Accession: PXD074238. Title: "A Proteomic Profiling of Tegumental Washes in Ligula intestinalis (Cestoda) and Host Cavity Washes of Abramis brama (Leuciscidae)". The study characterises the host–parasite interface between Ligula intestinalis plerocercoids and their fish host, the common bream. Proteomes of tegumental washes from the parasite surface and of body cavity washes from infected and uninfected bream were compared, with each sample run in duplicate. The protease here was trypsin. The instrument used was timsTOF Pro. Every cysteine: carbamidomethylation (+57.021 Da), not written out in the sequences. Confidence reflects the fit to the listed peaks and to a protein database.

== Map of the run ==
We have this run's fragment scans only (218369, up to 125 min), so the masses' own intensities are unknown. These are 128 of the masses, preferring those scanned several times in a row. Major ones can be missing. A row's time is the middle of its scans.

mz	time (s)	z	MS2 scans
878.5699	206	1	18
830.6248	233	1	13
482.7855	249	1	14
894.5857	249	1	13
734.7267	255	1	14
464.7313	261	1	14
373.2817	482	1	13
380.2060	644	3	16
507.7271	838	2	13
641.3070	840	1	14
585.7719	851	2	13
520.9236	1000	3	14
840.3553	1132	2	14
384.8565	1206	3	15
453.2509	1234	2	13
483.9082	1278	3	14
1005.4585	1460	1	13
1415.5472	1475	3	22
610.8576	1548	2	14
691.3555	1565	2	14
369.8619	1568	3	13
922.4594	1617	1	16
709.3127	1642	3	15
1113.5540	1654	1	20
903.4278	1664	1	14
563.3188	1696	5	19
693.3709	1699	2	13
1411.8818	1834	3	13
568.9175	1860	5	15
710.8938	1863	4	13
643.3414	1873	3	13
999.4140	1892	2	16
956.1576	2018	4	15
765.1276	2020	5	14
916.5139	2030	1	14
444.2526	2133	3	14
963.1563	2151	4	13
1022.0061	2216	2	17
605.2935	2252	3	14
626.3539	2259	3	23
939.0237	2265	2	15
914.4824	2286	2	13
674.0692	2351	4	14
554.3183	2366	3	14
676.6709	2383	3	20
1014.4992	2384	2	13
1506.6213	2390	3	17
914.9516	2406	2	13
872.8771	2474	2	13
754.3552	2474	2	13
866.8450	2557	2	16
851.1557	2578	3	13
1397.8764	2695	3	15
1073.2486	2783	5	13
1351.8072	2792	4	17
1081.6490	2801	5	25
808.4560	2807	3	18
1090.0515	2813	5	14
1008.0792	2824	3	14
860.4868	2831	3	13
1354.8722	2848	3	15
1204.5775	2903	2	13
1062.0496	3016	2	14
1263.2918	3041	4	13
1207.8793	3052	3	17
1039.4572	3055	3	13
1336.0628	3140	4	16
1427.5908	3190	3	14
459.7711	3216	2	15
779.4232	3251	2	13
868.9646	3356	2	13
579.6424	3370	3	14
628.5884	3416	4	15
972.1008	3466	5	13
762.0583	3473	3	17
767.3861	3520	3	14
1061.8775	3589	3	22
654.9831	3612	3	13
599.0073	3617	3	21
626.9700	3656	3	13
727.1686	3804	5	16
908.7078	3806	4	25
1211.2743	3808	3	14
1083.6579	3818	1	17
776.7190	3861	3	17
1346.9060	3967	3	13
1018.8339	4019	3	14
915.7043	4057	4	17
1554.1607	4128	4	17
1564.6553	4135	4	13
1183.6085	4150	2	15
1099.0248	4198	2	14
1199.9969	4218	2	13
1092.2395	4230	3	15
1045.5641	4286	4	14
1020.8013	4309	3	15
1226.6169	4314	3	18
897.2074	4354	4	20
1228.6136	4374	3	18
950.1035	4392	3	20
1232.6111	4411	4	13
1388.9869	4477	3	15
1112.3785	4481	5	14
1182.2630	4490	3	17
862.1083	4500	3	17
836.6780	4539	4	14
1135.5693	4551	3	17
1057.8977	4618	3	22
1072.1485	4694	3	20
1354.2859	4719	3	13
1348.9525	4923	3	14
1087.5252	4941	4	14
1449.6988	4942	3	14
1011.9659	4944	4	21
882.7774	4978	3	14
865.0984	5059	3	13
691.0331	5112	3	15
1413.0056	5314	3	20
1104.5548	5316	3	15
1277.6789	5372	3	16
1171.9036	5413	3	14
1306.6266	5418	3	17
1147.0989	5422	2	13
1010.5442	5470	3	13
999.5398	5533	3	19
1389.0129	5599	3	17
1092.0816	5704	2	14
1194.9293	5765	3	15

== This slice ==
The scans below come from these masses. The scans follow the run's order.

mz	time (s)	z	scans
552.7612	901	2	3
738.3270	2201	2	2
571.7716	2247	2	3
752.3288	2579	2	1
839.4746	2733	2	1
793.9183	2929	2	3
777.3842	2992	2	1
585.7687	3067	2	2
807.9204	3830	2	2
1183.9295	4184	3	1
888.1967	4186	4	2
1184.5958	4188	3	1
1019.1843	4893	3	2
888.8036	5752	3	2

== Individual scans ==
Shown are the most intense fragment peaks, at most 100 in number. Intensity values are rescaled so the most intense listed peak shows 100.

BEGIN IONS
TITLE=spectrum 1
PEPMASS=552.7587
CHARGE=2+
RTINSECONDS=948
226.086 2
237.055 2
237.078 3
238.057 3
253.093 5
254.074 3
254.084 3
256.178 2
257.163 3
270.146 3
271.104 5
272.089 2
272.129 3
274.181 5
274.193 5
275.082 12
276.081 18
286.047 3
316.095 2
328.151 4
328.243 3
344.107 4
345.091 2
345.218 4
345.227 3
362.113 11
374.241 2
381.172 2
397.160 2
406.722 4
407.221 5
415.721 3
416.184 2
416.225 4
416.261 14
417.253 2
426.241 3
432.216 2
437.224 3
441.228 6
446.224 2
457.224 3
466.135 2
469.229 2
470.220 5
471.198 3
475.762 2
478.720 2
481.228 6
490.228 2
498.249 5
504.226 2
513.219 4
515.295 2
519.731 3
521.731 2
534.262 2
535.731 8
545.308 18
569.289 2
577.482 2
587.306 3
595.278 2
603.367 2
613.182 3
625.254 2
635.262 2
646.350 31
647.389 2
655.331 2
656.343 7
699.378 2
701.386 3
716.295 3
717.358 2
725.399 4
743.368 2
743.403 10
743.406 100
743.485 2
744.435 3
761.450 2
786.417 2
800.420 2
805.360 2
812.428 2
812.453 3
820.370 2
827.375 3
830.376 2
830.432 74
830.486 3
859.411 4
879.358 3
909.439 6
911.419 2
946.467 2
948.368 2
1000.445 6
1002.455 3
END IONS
Proposed sequence: NCSPTEAAVR
Estimated confidence: very high, 99%
Fragment matches: y7 = 743.406 | y8 = 830.432 | y6 = 646.350 | y5 = 545.308 | y4 = 416.261 | b2 = 275.082 | b3 = 362.113 | y2 = 274.193 | b3-H2O = 344.107 | PTE internal = 328.151 | y8-H2O(2+) = 406.722 | y7-H2O = 725.399 | y2-NH3 = 257.163 | y8(2+) = 415.721 | y3 = 345.227 | b3-NH3 = 345.091 | y8-H2O = 812.428 | y2-H2O = 256.178

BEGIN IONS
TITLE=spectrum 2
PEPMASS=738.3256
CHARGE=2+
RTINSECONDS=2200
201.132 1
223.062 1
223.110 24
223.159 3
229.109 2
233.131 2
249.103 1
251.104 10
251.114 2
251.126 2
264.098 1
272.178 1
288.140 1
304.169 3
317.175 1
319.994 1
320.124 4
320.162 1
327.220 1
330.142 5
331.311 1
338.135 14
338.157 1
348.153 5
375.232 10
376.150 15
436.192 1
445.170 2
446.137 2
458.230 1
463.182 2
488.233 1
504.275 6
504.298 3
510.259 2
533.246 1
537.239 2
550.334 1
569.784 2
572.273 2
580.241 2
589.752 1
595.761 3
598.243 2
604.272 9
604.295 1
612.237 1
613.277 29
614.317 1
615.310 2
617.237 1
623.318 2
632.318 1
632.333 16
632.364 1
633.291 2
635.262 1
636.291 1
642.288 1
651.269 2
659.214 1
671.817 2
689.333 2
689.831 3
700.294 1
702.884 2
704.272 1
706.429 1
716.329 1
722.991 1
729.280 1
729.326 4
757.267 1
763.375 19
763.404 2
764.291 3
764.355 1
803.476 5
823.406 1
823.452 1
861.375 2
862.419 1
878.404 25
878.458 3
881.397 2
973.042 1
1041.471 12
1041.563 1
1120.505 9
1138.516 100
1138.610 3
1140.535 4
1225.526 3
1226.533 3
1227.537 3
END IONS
Proposed sequence: SYSPYDMQESIR
Estimated confidence: very high, 99%
Fragment matches: y9 = 1138.516 | y10(2+) = 613.277 | y7 = 878.404 | a2 = 223.110 | y6 = 763.375 | y5 = 632.333 | PYD internal = 376.150 | b3 = 338.135 | y8 = 1041.471 | b2 = 251.104 | y3 = 375.232 | y9-H2O = 1120.505 | y10-H2O(2+) = 604.272 | y4 = 504.275 | YSP-H2O internal = 330.142 | YSP internal = 348.153 | p-H2O(2+) = 729.326 | b3-H2O = 320.124 | PYDMQE internal = 764.291 | b5-H2O = 580.241 | SPYD internal = 463.182 | y5-NH3 = 615.310 | y7-NH3 = 861.375 | b5 = 598.243 | y5-H2O = 614.317

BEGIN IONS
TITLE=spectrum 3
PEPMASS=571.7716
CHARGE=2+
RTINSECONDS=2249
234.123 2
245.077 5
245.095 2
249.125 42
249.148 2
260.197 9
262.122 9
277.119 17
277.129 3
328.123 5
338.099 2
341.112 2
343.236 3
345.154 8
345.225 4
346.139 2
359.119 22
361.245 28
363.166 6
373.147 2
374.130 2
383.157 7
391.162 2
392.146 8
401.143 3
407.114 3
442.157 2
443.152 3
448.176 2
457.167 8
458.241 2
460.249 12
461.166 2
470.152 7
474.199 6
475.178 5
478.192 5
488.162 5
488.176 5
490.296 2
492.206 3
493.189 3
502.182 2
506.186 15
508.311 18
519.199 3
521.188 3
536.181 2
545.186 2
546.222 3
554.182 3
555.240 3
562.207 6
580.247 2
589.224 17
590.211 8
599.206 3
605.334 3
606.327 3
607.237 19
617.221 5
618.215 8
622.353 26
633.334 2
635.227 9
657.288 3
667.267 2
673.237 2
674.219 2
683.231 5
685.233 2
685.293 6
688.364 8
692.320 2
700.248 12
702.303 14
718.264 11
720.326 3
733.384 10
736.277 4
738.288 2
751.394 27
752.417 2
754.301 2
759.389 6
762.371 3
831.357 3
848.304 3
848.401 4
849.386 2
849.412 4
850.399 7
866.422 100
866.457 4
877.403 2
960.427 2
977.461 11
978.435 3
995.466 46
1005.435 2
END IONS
Proposed sequence: FEDENFTLK
Estimated confidence: very high, 99%
Fragment matches: y7 = 866.422 | y8 = 995.466 | a2 = 249.125 | y3 = 361.245 | y6 = 751.394 | y5 = 622.353 | DEN internal = 359.119 | a5 = 607.237 | y4 = 508.311 | b2 = 277.119 | DENF internal = 506.186 | y8-H2O = 977.461 | y6-H2O = 733.384 | y2 = 260.197 | b5 = 635.227 | NFT-H2O internal = 345.154 | b5-NH3 = 618.215 | b3 = 392.146 | NFT internal = 363.166 | EDEN internal = 488.162 | b5-H2O = 617.221 | ED internal = 245.077 | y7-H2O = 848.401 | y5-NH3 = 605.334 | b4 = 521.188 | b8-H2O = 978.435 | y3-H2O = 343.236 | ENFT internal = 492.206 | a4 = 493.189 | ENF-H2O internal = 373.147 | ENF internal = 391.162 | b3-H2O = 374.130 | y7-NH3 = 849.386 | y4-H2O = 490.296

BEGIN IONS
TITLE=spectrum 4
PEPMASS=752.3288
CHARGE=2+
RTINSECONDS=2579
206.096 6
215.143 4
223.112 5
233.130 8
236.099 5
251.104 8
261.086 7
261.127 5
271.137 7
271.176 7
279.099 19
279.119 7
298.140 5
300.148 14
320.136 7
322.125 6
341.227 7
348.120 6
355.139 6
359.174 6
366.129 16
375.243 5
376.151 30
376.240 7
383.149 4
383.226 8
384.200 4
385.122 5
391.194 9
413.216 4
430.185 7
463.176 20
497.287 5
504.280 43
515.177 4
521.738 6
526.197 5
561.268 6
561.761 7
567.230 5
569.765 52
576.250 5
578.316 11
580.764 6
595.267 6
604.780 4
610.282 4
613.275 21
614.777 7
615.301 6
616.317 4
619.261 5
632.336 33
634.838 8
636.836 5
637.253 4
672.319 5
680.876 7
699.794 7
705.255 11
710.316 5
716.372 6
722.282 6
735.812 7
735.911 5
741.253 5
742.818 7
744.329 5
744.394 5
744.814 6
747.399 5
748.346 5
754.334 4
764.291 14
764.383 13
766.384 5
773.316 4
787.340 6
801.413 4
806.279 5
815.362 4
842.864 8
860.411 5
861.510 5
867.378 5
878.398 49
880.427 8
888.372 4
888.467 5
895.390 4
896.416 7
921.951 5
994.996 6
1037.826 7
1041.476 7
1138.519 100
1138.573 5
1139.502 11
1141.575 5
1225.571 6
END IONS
Relative to scan 2, the neutral mass is about 28.01 Da heavier. Recurring here: that scan's y4, y5, y7, y8, y9 and y10(2+).
Proposed sequence: [Formyl]-SYSPYDMQESIR
Estimated confidence: moderate, 80%
Lower-ranked matches: S[Formyl]YSPYDMQESIR, very low, 10%; anything else, very low, 10%
Too few site-determining ions to place the modification firmly.
Fragment matches (best match): y9 = 1138.519 | y9(2+) = 569.765 | y7 = 878.398 | y4 = 504.280 | y5 = 632.336 | PYD internal = 376.151 | y10(2+) = 613.275 | b4 = 463.176 | b2 = 279.099 | b3 = 366.129 | PYDMQE internal = 764.291 | a2 = 251.104 | b2-H2O = 261.086 | y8 = 1041.476 | y2-NH3 = 271.176 | y10 = 1225.571 | b3-H2O = 348.120 | y5-NH3 = 615.301

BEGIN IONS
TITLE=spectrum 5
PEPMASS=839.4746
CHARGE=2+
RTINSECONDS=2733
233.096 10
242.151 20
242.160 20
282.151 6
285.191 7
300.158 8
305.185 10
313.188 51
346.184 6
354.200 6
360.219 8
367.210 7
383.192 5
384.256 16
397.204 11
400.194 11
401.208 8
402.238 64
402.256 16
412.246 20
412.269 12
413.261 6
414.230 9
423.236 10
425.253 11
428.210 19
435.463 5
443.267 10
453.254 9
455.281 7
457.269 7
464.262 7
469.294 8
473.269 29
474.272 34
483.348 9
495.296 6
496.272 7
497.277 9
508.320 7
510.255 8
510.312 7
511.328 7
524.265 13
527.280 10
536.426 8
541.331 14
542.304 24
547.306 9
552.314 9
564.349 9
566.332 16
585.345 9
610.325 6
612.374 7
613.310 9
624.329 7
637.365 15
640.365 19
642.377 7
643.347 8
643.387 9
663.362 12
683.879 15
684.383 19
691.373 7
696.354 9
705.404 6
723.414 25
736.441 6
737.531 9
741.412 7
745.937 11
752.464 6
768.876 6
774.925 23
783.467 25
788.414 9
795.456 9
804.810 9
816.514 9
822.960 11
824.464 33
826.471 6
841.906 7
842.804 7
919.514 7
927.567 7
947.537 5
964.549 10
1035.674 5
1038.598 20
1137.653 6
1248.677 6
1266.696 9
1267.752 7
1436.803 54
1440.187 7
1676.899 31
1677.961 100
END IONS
Proposed sequence: IQAVEVTITHLAPGTK
Estimated confidence: very high, 99%
Fragment matches: p = 1677.961 | y4 = 402.238 | y14 = 1436.803 | b3 = 313.188 | y8 = 824.464 | y5 = 473.269 | y7 = 723.414 | y10 = 1038.598 | b2 = 242.151 | b6 = 640.365 | b5-NH3 = 524.265 | THLA internal = 423.236 | y3 = 305.185 | y12 = 1266.696 | a6 = 612.374 | b7 = 741.412 | a3 = 285.191 | y7-H2O = 705.404 | y11 = 1137.653 | y12-H2O = 1248.677

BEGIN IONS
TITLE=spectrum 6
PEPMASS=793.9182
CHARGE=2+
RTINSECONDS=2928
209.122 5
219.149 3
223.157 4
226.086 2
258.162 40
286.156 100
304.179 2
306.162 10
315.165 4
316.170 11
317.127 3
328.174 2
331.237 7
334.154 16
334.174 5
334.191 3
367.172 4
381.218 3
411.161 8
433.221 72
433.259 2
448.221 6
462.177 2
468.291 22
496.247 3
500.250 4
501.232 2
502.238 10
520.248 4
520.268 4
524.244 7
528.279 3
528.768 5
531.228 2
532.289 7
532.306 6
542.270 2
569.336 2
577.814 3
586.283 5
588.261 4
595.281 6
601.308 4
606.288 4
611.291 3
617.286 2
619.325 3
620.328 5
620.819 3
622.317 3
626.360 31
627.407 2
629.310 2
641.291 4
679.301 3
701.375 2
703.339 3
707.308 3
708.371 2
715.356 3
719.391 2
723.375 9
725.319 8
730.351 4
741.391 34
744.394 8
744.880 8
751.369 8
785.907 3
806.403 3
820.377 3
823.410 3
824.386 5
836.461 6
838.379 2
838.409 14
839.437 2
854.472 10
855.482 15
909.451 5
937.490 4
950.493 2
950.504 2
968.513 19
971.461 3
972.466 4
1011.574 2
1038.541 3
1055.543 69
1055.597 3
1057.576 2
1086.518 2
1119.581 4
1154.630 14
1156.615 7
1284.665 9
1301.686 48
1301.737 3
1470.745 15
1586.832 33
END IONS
Proposed sequence: VWFVSNIDGTHIAK
Estimated confidence: very high, 99%
Fragment matches: b2 = 286.156 | b3 = 433.221 | y10 = 1055.543 | y12 = 1301.686 | a2 = 258.162 | y7 = 741.391 | p = 1586.832 | y6 = 626.360 | y4 = 468.291 | y9 = 968.513 | WF internal = 334.154 | y13-NH3 = 1470.745 | y11 = 1154.630 | WF-CO internal = 306.162 | y8 = 854.472 | y12-NH3 = 1284.665 | y7-H2O = 723.375 | y13(2+) = 744.394 | DGTH internal = 411.161 | y3 = 331.237 | b4 = 532.289 | y8-H2O = 836.461 | FVSN internal = 448.221 | FVS internal = 334.174 | b5-H2O = 601.308 | SNI internal = 315.165 | y10(2+) = 528.279 | b5 = 619.325 | y11(2+) = 577.814 | y10-NH3 = 1038.541 | b6-H2O = 715.356 | y5 = 569.336 | y9-H2O = 950.504

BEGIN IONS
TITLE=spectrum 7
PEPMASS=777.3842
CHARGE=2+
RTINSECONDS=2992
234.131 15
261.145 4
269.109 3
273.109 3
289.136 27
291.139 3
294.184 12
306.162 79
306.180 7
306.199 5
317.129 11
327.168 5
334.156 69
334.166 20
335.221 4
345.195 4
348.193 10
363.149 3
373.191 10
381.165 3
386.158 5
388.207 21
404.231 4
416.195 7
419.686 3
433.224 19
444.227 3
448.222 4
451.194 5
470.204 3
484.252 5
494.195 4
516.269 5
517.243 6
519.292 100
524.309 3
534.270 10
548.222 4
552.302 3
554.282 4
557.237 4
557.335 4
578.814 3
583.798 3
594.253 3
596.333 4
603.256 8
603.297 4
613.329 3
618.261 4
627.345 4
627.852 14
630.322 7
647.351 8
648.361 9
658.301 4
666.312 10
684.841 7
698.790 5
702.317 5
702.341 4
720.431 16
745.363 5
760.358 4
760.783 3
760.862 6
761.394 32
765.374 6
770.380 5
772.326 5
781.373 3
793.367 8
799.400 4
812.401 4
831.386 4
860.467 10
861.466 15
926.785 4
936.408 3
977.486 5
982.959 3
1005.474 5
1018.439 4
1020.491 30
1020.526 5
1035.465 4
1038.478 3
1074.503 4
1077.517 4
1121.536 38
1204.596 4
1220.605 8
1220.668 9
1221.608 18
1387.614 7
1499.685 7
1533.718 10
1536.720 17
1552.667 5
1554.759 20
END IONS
Proposed sequence: WFVTCVNQPQFK
Estimated confidence: very high, 99%
Fragment matches: y4 = 519.292 | a2 = 306.162 | b2 = 334.156 | y9 = 1121.536 | y6 = 761.394 | y8 = 1020.491 | b3 = 433.224 | y2 = 294.184 | FVT internal = 348.193 | y7 = 860.467 | b4 = 534.270 | y5 = 647.351 | b6 = 793.367 | y10 = 1220.605 | y5-NH3 = 630.322 | a6 = 765.374 | b8 = 1035.465 | b8-NH3 = 1018.439 | y3-H2O = 404.231

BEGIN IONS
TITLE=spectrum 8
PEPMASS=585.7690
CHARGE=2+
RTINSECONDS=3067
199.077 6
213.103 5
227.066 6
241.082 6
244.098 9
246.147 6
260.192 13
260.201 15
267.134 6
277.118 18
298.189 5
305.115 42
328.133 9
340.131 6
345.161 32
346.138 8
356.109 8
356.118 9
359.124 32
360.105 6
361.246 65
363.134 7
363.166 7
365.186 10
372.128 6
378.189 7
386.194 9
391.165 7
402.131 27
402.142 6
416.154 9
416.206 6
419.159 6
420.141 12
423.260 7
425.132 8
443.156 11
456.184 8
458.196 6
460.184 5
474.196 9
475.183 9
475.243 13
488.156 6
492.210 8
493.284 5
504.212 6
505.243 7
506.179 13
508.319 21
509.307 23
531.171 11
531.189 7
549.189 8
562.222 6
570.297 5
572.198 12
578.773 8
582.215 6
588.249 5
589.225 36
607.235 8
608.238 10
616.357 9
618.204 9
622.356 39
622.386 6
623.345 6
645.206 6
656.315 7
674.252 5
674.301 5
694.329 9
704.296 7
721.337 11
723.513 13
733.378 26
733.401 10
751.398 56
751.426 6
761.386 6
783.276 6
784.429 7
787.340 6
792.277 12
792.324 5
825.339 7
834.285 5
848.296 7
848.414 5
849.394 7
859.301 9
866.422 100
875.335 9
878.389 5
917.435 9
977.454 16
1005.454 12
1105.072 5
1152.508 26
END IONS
Against scan 3, the neutral mass is about 27.99 Da heavier. Recurring here: scan 3's y2, y3, y4, y5, y6 and y7. Shifted by that mass: that scan's b2 to 305.115, b3 to 420.141, b4 to 549.189.
Proposed sequence: [Formyl]-FEDENFTLK
Estimated confidence: moderate, 75%
Lower-ranked matches: anything else, very low, 25%
Fragment matches: y7 = 866.422 | y3 = 361.246 | y6 = 751.398 | b2 = 305.115 | y5 = 622.356 | DEN internal = 359.124 | b3-H2O = 402.131 | y6-H2O = 733.378 | y4 = 508.319 | a2 = 277.118 | y8-H2O = 977.454 | y2 = 260.201 | b3 = 420.141 | b6-H2O = 792.277 | b4-H2O = 531.171 | b4 = 549.189 | ENFT internal = 492.210 | NFT internal = 363.166 | y7-NH3 = 849.394 | ENF internal = 391.165 | y4-NH3(2+) = 246.147 | b5-H2O = 645.206 | y7-H2O = 848.414

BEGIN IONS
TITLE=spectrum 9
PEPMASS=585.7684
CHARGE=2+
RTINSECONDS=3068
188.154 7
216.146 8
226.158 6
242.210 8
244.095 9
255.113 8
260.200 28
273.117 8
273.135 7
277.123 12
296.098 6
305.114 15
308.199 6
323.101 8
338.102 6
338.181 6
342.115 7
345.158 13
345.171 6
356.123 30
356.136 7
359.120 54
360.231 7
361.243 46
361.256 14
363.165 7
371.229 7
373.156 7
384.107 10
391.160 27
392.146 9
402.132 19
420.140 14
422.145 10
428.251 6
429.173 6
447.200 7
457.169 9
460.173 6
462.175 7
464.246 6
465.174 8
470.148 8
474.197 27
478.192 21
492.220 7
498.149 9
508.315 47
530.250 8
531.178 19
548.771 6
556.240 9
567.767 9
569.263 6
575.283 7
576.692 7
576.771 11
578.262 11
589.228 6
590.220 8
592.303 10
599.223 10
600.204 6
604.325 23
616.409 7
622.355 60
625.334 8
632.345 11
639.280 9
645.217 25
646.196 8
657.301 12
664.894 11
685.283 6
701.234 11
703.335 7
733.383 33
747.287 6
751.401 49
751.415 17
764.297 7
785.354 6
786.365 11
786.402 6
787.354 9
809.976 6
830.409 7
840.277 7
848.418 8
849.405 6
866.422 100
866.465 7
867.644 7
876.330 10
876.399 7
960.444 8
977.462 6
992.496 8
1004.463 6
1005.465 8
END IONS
Relative to scan 3, this peptide measures about 27.99 Da heavier. The peaks in common include scan 3's y2, y3, y4, y5, y6 and y7. Moved by the same mass: scan 3's b2 to 305.114, b3 to 420.140.
Proposed sequence: [Formyl]-FEDENFTLK
Estimated confidence: high, 85%
Lower-ranked matches: anything else, very low, 15%
Fragment matches: y7 = 866.422 | y5 = 622.355 | DEN internal = 359.120 | y6 = 751.401 | y4 = 508.315 | y3 = 361.243 | y6-H2O = 733.383 | y2 = 260.200 | ENF internal = 391.160 | b5-H2O = 645.217 | b3-H2O = 402.132 | b4-H2O = 531.178 | b2 = 305.114 | b3 = 420.140 | NFT-H2O internal = 345.158 | a2 = 277.123 | p-H2O(2+) = 576.771 | a3 = 392.146 | y7-H2O = 848.418 | b5-NH3 = 646.196 | NFT internal = 363.165 | y7-NH3 = 849.405 | y8-H2O = 977.462

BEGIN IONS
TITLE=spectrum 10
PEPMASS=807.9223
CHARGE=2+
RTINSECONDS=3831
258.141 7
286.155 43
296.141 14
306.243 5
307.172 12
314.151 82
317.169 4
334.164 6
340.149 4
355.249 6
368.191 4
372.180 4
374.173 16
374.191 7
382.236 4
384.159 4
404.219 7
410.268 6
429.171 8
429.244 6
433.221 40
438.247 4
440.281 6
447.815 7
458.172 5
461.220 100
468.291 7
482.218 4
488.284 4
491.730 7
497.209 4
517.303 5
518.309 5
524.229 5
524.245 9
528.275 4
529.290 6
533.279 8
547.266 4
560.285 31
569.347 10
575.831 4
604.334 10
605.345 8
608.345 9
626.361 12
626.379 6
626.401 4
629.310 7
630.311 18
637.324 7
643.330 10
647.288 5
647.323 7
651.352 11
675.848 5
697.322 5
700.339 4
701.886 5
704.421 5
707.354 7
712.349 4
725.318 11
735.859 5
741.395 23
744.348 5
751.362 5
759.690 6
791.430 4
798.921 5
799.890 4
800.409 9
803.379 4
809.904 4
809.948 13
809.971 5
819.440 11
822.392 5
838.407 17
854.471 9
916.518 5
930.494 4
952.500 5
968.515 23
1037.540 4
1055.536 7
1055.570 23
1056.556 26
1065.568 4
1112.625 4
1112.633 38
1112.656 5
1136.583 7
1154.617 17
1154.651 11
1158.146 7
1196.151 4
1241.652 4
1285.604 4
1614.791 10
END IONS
Relative to scan 6, the neutral mass is about 28.01 Da heavier. Recurring here: scan 6's y5, y6, y7, y8, y9, y10, y10(2+) and y11. Shifted by that mass: that scan's b3 to 461.220, b4 to 560.285, b5 to 647.323.
Proposed sequence: [Formyl]-VWFVSNIDGTHIAK
Estimated confidence: high, 90%
Fragment matches: b3 = 461.220 | b2 = 314.151 | a2 = 286.155 | a3 = 433.221 | b4 = 560.285 | y7 = 741.395 | y9 = 968.515 | y11 = 1154.617 | b2-H2O = 296.141 | y6 = 626.361 | y12(2+) = 651.352 | y5 = 569.347 | y6-H2O = 608.345 | y8 = 854.471 | b5 = 647.323 | b5-H2O = 629.310 | y10 = 1055.536 | y11-H2O = 1136.583 | y4 = 468.291 | y13-NH3(2+) = 735.859 | p-H2O(2+) = 798.921 | b6-NH3 = 744.348 | y10(2+) = 528.275 | y10-H2O = 1037.540

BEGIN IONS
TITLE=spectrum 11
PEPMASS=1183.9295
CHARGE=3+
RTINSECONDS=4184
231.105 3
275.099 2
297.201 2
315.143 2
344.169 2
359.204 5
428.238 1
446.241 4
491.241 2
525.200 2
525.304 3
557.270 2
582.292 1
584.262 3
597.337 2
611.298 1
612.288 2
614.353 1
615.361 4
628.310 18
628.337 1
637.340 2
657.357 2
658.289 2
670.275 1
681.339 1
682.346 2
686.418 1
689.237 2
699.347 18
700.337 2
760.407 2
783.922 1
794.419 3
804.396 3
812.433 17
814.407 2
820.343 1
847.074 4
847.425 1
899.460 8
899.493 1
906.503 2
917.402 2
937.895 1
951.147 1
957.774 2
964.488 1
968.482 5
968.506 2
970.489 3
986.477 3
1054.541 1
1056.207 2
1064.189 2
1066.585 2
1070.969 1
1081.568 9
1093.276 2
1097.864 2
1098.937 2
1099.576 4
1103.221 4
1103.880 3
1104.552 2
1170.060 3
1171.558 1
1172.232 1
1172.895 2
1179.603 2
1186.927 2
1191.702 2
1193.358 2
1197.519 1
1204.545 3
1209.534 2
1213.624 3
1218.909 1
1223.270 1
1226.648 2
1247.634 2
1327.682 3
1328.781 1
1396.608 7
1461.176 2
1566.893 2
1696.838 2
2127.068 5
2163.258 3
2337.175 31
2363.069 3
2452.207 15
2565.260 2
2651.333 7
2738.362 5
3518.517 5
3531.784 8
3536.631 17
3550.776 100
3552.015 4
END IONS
Proposed sequence: ELWQAALSSLNPNPTDSCPLYLSHAAVAALPSR
Estimated confidence: high, 90%
Fragment matches: y22 = 2337.175 | b5 = 628.310 | b6 = 699.347 | b7 = 812.433 | b10-H2O = 1081.568 | b8 = 899.460 | y25 = 2651.333 | y26 = 2738.362 | y3 = 359.204 | b9-H2O = 968.482 | y31(3+) = 1103.221 | b10 = 1099.576 | b11 = 1213.624 | b7-H2O = 794.419 | y6-NH3 = 597.337 | b4 = 557.270 | y20-H2O(2+) = 1054.541 | y6 = 614.353 | y18(2+) = 964.488 | b6-H2O = 681.339

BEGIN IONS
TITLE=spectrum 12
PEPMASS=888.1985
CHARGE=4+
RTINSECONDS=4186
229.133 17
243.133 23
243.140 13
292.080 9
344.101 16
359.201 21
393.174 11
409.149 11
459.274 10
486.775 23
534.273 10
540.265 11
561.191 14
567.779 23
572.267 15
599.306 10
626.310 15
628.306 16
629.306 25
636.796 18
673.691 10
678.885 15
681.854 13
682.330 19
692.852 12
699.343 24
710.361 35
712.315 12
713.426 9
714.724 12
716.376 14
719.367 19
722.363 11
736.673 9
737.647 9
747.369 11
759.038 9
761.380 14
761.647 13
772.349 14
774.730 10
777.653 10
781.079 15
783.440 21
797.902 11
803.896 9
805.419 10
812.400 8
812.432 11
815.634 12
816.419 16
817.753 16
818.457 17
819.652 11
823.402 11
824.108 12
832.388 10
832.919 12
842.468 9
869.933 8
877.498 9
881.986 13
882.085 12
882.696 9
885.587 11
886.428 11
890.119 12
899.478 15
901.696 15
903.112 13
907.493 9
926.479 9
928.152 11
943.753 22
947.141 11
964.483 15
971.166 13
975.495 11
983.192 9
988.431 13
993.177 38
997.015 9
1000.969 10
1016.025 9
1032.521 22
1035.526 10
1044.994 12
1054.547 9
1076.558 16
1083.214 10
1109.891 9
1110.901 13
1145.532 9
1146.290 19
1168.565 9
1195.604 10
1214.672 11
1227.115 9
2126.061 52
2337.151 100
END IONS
The same neutral mass as scan 11, in a different charge state and at about the same time. The peaks in common include scan 11's b5, b6, b7, y3, y18(2+) and y22.
Proposed sequence: ELWQAALSSLNPNPTDSCPLYLSHAAVAALPSR
Estimated confidence: high, 90%
Fragment matches: y22 = 2337.151 | y20 = 2126.061 | b6 = 699.343 | b2 = 243.133 | y3 = 359.201 | y15(2+) = 783.440 | b5 = 628.306 | y18(2+) = 964.483 | PTDSC internal = 561.191 | b7 = 812.432 | y21(3+) = 747.369 | b11-H2O = 1195.604 | y7 = 713.426

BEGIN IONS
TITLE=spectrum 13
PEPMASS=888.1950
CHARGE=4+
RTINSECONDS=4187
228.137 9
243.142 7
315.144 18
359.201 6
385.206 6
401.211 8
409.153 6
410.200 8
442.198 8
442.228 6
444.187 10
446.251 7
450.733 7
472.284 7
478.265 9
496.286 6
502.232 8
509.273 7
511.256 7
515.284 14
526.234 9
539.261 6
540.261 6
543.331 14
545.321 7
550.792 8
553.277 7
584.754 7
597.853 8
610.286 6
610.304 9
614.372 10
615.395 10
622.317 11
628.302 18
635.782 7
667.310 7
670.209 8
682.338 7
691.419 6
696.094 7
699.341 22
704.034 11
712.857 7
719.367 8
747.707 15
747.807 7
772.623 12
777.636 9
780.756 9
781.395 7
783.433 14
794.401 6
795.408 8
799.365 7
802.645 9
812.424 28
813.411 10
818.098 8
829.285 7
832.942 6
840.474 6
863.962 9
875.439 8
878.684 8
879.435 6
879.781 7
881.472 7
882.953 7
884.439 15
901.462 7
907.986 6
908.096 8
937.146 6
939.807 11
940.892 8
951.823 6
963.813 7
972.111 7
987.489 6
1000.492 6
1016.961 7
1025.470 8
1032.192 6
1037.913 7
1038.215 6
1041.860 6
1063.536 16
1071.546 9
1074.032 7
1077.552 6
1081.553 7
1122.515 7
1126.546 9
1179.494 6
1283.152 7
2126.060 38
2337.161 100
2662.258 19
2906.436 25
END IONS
Same precursor as scan 12 and at about the same time. The peaks in common include scan 12's b5, b6, b7, y3, y15(2+), y20 and y22.
Proposed sequence: ELWQAALSSLNPNPTDSCPLYLSHAAVAALPSR
Estimated confidence: high, 90%
Fragment matches: y22 = 2337.161 | y20 = 2126.060 | b7 = 812.424 | b6 = 699.341 | b5 = 628.302 | y20(2+) = 1063.536 | y25(3+) = 884.439 | y15(2+) = 783.433 | y5 = 543.331 | b5-H2O = 610.304 | y4-NH3(2+) = 228.137 | PNPT internal = 410.200 | b7-NH3 = 795.408 | a3 = 401.211 | b10-H2O = 1081.553 | y4 = 472.284 | y3 = 359.201 | b7-H2O = 794.401 | b4-H2O = 539.261

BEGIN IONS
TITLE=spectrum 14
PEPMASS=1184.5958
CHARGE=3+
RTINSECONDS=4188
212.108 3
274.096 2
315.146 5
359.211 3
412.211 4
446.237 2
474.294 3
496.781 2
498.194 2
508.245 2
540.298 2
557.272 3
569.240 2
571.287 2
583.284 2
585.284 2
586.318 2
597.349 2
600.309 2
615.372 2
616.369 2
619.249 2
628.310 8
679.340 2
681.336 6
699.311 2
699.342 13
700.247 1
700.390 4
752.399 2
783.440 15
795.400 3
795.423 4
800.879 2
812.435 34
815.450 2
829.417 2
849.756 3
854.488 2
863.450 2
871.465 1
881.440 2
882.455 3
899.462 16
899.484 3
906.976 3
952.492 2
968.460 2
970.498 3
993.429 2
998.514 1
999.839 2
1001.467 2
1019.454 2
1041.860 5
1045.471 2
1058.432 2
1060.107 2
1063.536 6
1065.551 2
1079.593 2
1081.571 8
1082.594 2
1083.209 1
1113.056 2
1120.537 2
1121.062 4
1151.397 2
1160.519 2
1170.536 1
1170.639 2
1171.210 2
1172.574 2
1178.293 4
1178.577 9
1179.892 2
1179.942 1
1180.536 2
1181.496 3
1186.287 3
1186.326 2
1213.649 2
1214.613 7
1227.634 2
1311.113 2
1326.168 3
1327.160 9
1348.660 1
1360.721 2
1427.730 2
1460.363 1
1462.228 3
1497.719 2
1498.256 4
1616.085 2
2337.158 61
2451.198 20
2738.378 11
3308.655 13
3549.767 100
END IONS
Proposed sequence: ELWQAALSSLNPNPTDSCPLYLSHAAVAALPSR with an M+2 precursor
Estimated confidence: moderate, 70%
Lower-ranked matches: ELWQAALSSLN[Deamidated]PNPTDSCPLYLSHAAVAALPSR with an M+1 precursor, very low, 20%
The extra dalton could be deamidation or an isotope peak.
Fragment matches (best match): p = 3549.767 | y22 = 2337.158 | b7 = 812.435 | y23 = 2451.198 | b8 = 899.462 | y15(2+) = 783.440 | b6 = 699.342 | y26 = 2738.378 | b5 = 628.310 | b10-H2O = 1081.571 | b6-H2O = 681.336 | y20(2+) = 1063.536 | WQ internal = 315.146 | y17(2+) = 906.976 | b7-NH3 = 795.400 | b4 = 557.272 | y25(2+) = 1326.168 | y10(2+) = 496.781 | a5 = 600.309 | b8-H2O = 881.440 | y11 = 1079.593 | y16(2+) = 863.450 | y11(2+) = 540.298 | a8 = 871.465

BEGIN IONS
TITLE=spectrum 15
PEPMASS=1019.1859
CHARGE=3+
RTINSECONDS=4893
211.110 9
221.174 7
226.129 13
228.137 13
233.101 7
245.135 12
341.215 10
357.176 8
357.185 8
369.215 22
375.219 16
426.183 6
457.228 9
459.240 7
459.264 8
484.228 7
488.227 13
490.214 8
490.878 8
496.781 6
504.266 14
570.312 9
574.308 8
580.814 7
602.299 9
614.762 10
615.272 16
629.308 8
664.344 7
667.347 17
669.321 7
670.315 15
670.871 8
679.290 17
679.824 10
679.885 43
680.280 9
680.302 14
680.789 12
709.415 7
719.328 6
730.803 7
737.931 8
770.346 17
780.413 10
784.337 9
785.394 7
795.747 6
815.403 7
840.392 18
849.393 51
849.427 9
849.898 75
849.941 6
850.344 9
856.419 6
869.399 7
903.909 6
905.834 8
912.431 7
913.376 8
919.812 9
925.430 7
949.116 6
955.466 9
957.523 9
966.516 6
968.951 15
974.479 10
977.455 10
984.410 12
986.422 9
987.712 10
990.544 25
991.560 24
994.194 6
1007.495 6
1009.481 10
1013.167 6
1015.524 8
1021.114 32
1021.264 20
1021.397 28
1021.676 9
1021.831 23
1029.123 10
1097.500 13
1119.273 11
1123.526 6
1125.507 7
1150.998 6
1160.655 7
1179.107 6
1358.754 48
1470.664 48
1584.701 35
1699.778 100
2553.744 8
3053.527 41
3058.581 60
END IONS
Proposed sequence: HLEGMSEEAIMELNLPTGIPILYELDK
Estimated confidence: very high, 99%
Fragment matches: b15(2+) iso1 = 849.898 | b15(2+) = 849.393 | y12 = 1358.754 | b13 = 1470.664 | y12(2+) = 679.885 | b14 = 1584.701 | y8 = 990.544 | LPTG internal = 369.215 | b15-H2O(2+) = 840.392 | b12(2+) = 679.290 | y3 = 375.219 | y4 = 504.266 | b10 = 1097.500 | b9 = 984.410 | y6 = 780.413 | b11(2+) = 614.762 | LNL internal = 341.215 | b7 = 784.337 | ELN internal = 357.176 | y12-H2O(2+) = 670.871 | b8 = 913.376 | y10 = 1160.655 | p-H2O(3+) = 1013.167

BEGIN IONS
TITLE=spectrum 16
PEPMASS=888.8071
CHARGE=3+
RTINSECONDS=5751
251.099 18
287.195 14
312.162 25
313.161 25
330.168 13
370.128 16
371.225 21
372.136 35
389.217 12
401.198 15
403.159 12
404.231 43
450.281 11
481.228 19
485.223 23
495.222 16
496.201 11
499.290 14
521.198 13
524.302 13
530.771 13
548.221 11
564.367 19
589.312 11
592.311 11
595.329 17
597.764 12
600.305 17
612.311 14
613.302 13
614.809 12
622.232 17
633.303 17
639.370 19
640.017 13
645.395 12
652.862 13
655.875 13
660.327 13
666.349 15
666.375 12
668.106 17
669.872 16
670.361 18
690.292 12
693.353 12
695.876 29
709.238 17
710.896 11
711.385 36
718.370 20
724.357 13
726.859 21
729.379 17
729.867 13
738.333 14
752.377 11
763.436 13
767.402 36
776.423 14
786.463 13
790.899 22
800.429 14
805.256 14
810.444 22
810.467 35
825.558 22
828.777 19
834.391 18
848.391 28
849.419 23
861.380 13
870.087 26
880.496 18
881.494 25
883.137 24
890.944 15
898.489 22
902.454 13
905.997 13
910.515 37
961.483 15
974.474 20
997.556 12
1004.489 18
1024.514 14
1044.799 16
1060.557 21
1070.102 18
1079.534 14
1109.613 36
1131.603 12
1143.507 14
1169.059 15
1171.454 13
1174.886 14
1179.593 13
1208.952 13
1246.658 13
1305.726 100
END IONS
Proposed sequence: YSPNCILLVVSNPVDILTYVAWK
Estimated confidence: very high, 99%
Fragment matches: y3 = 404.231 | y6 = 767.402 | b7 = 848.391 | p-NH3(3+) = 883.137 | b9 = 1060.557 | y7 = 880.496 | b2 = 251.099 | y10-H2O(2+) = 595.329 | b5 = 622.232 | b8 = 961.483 | y5 = 666.349 | y11(2+) = 652.862 | b11 = 1246.658

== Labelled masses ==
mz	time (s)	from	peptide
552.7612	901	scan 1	NCSPTEAAVR
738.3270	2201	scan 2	SYSPYDMQESIR
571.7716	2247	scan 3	FEDENFTLK
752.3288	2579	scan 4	[Formyl]-SYSPYDMQESIR (site uncertain)
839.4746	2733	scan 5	IQAVEVTITHLAPGTK
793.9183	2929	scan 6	VWFVSNIDGTHIAK
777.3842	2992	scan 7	WFVTCVNQPQFK
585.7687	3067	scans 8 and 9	[Formyl]-FEDENFTLK
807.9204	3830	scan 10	[Formyl]-VWFVSNIDGTHIAK
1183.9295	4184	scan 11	ELWQAALSSLNPNPTDSCPLYLSHAAVAALPSR
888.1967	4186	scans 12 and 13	ELWQAALSSLNPNPTDSCPLYLSHAAVAALPSR
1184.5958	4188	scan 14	ELWQAALSSLNPNPTDSCPLYLSHAAVAALPSR with an M+2 precursor (uncertain)
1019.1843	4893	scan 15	HLEGMSEEAIMELNLPTGIPILYELDK
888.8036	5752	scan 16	YSPNCILLVVSNPVDILTYVAWK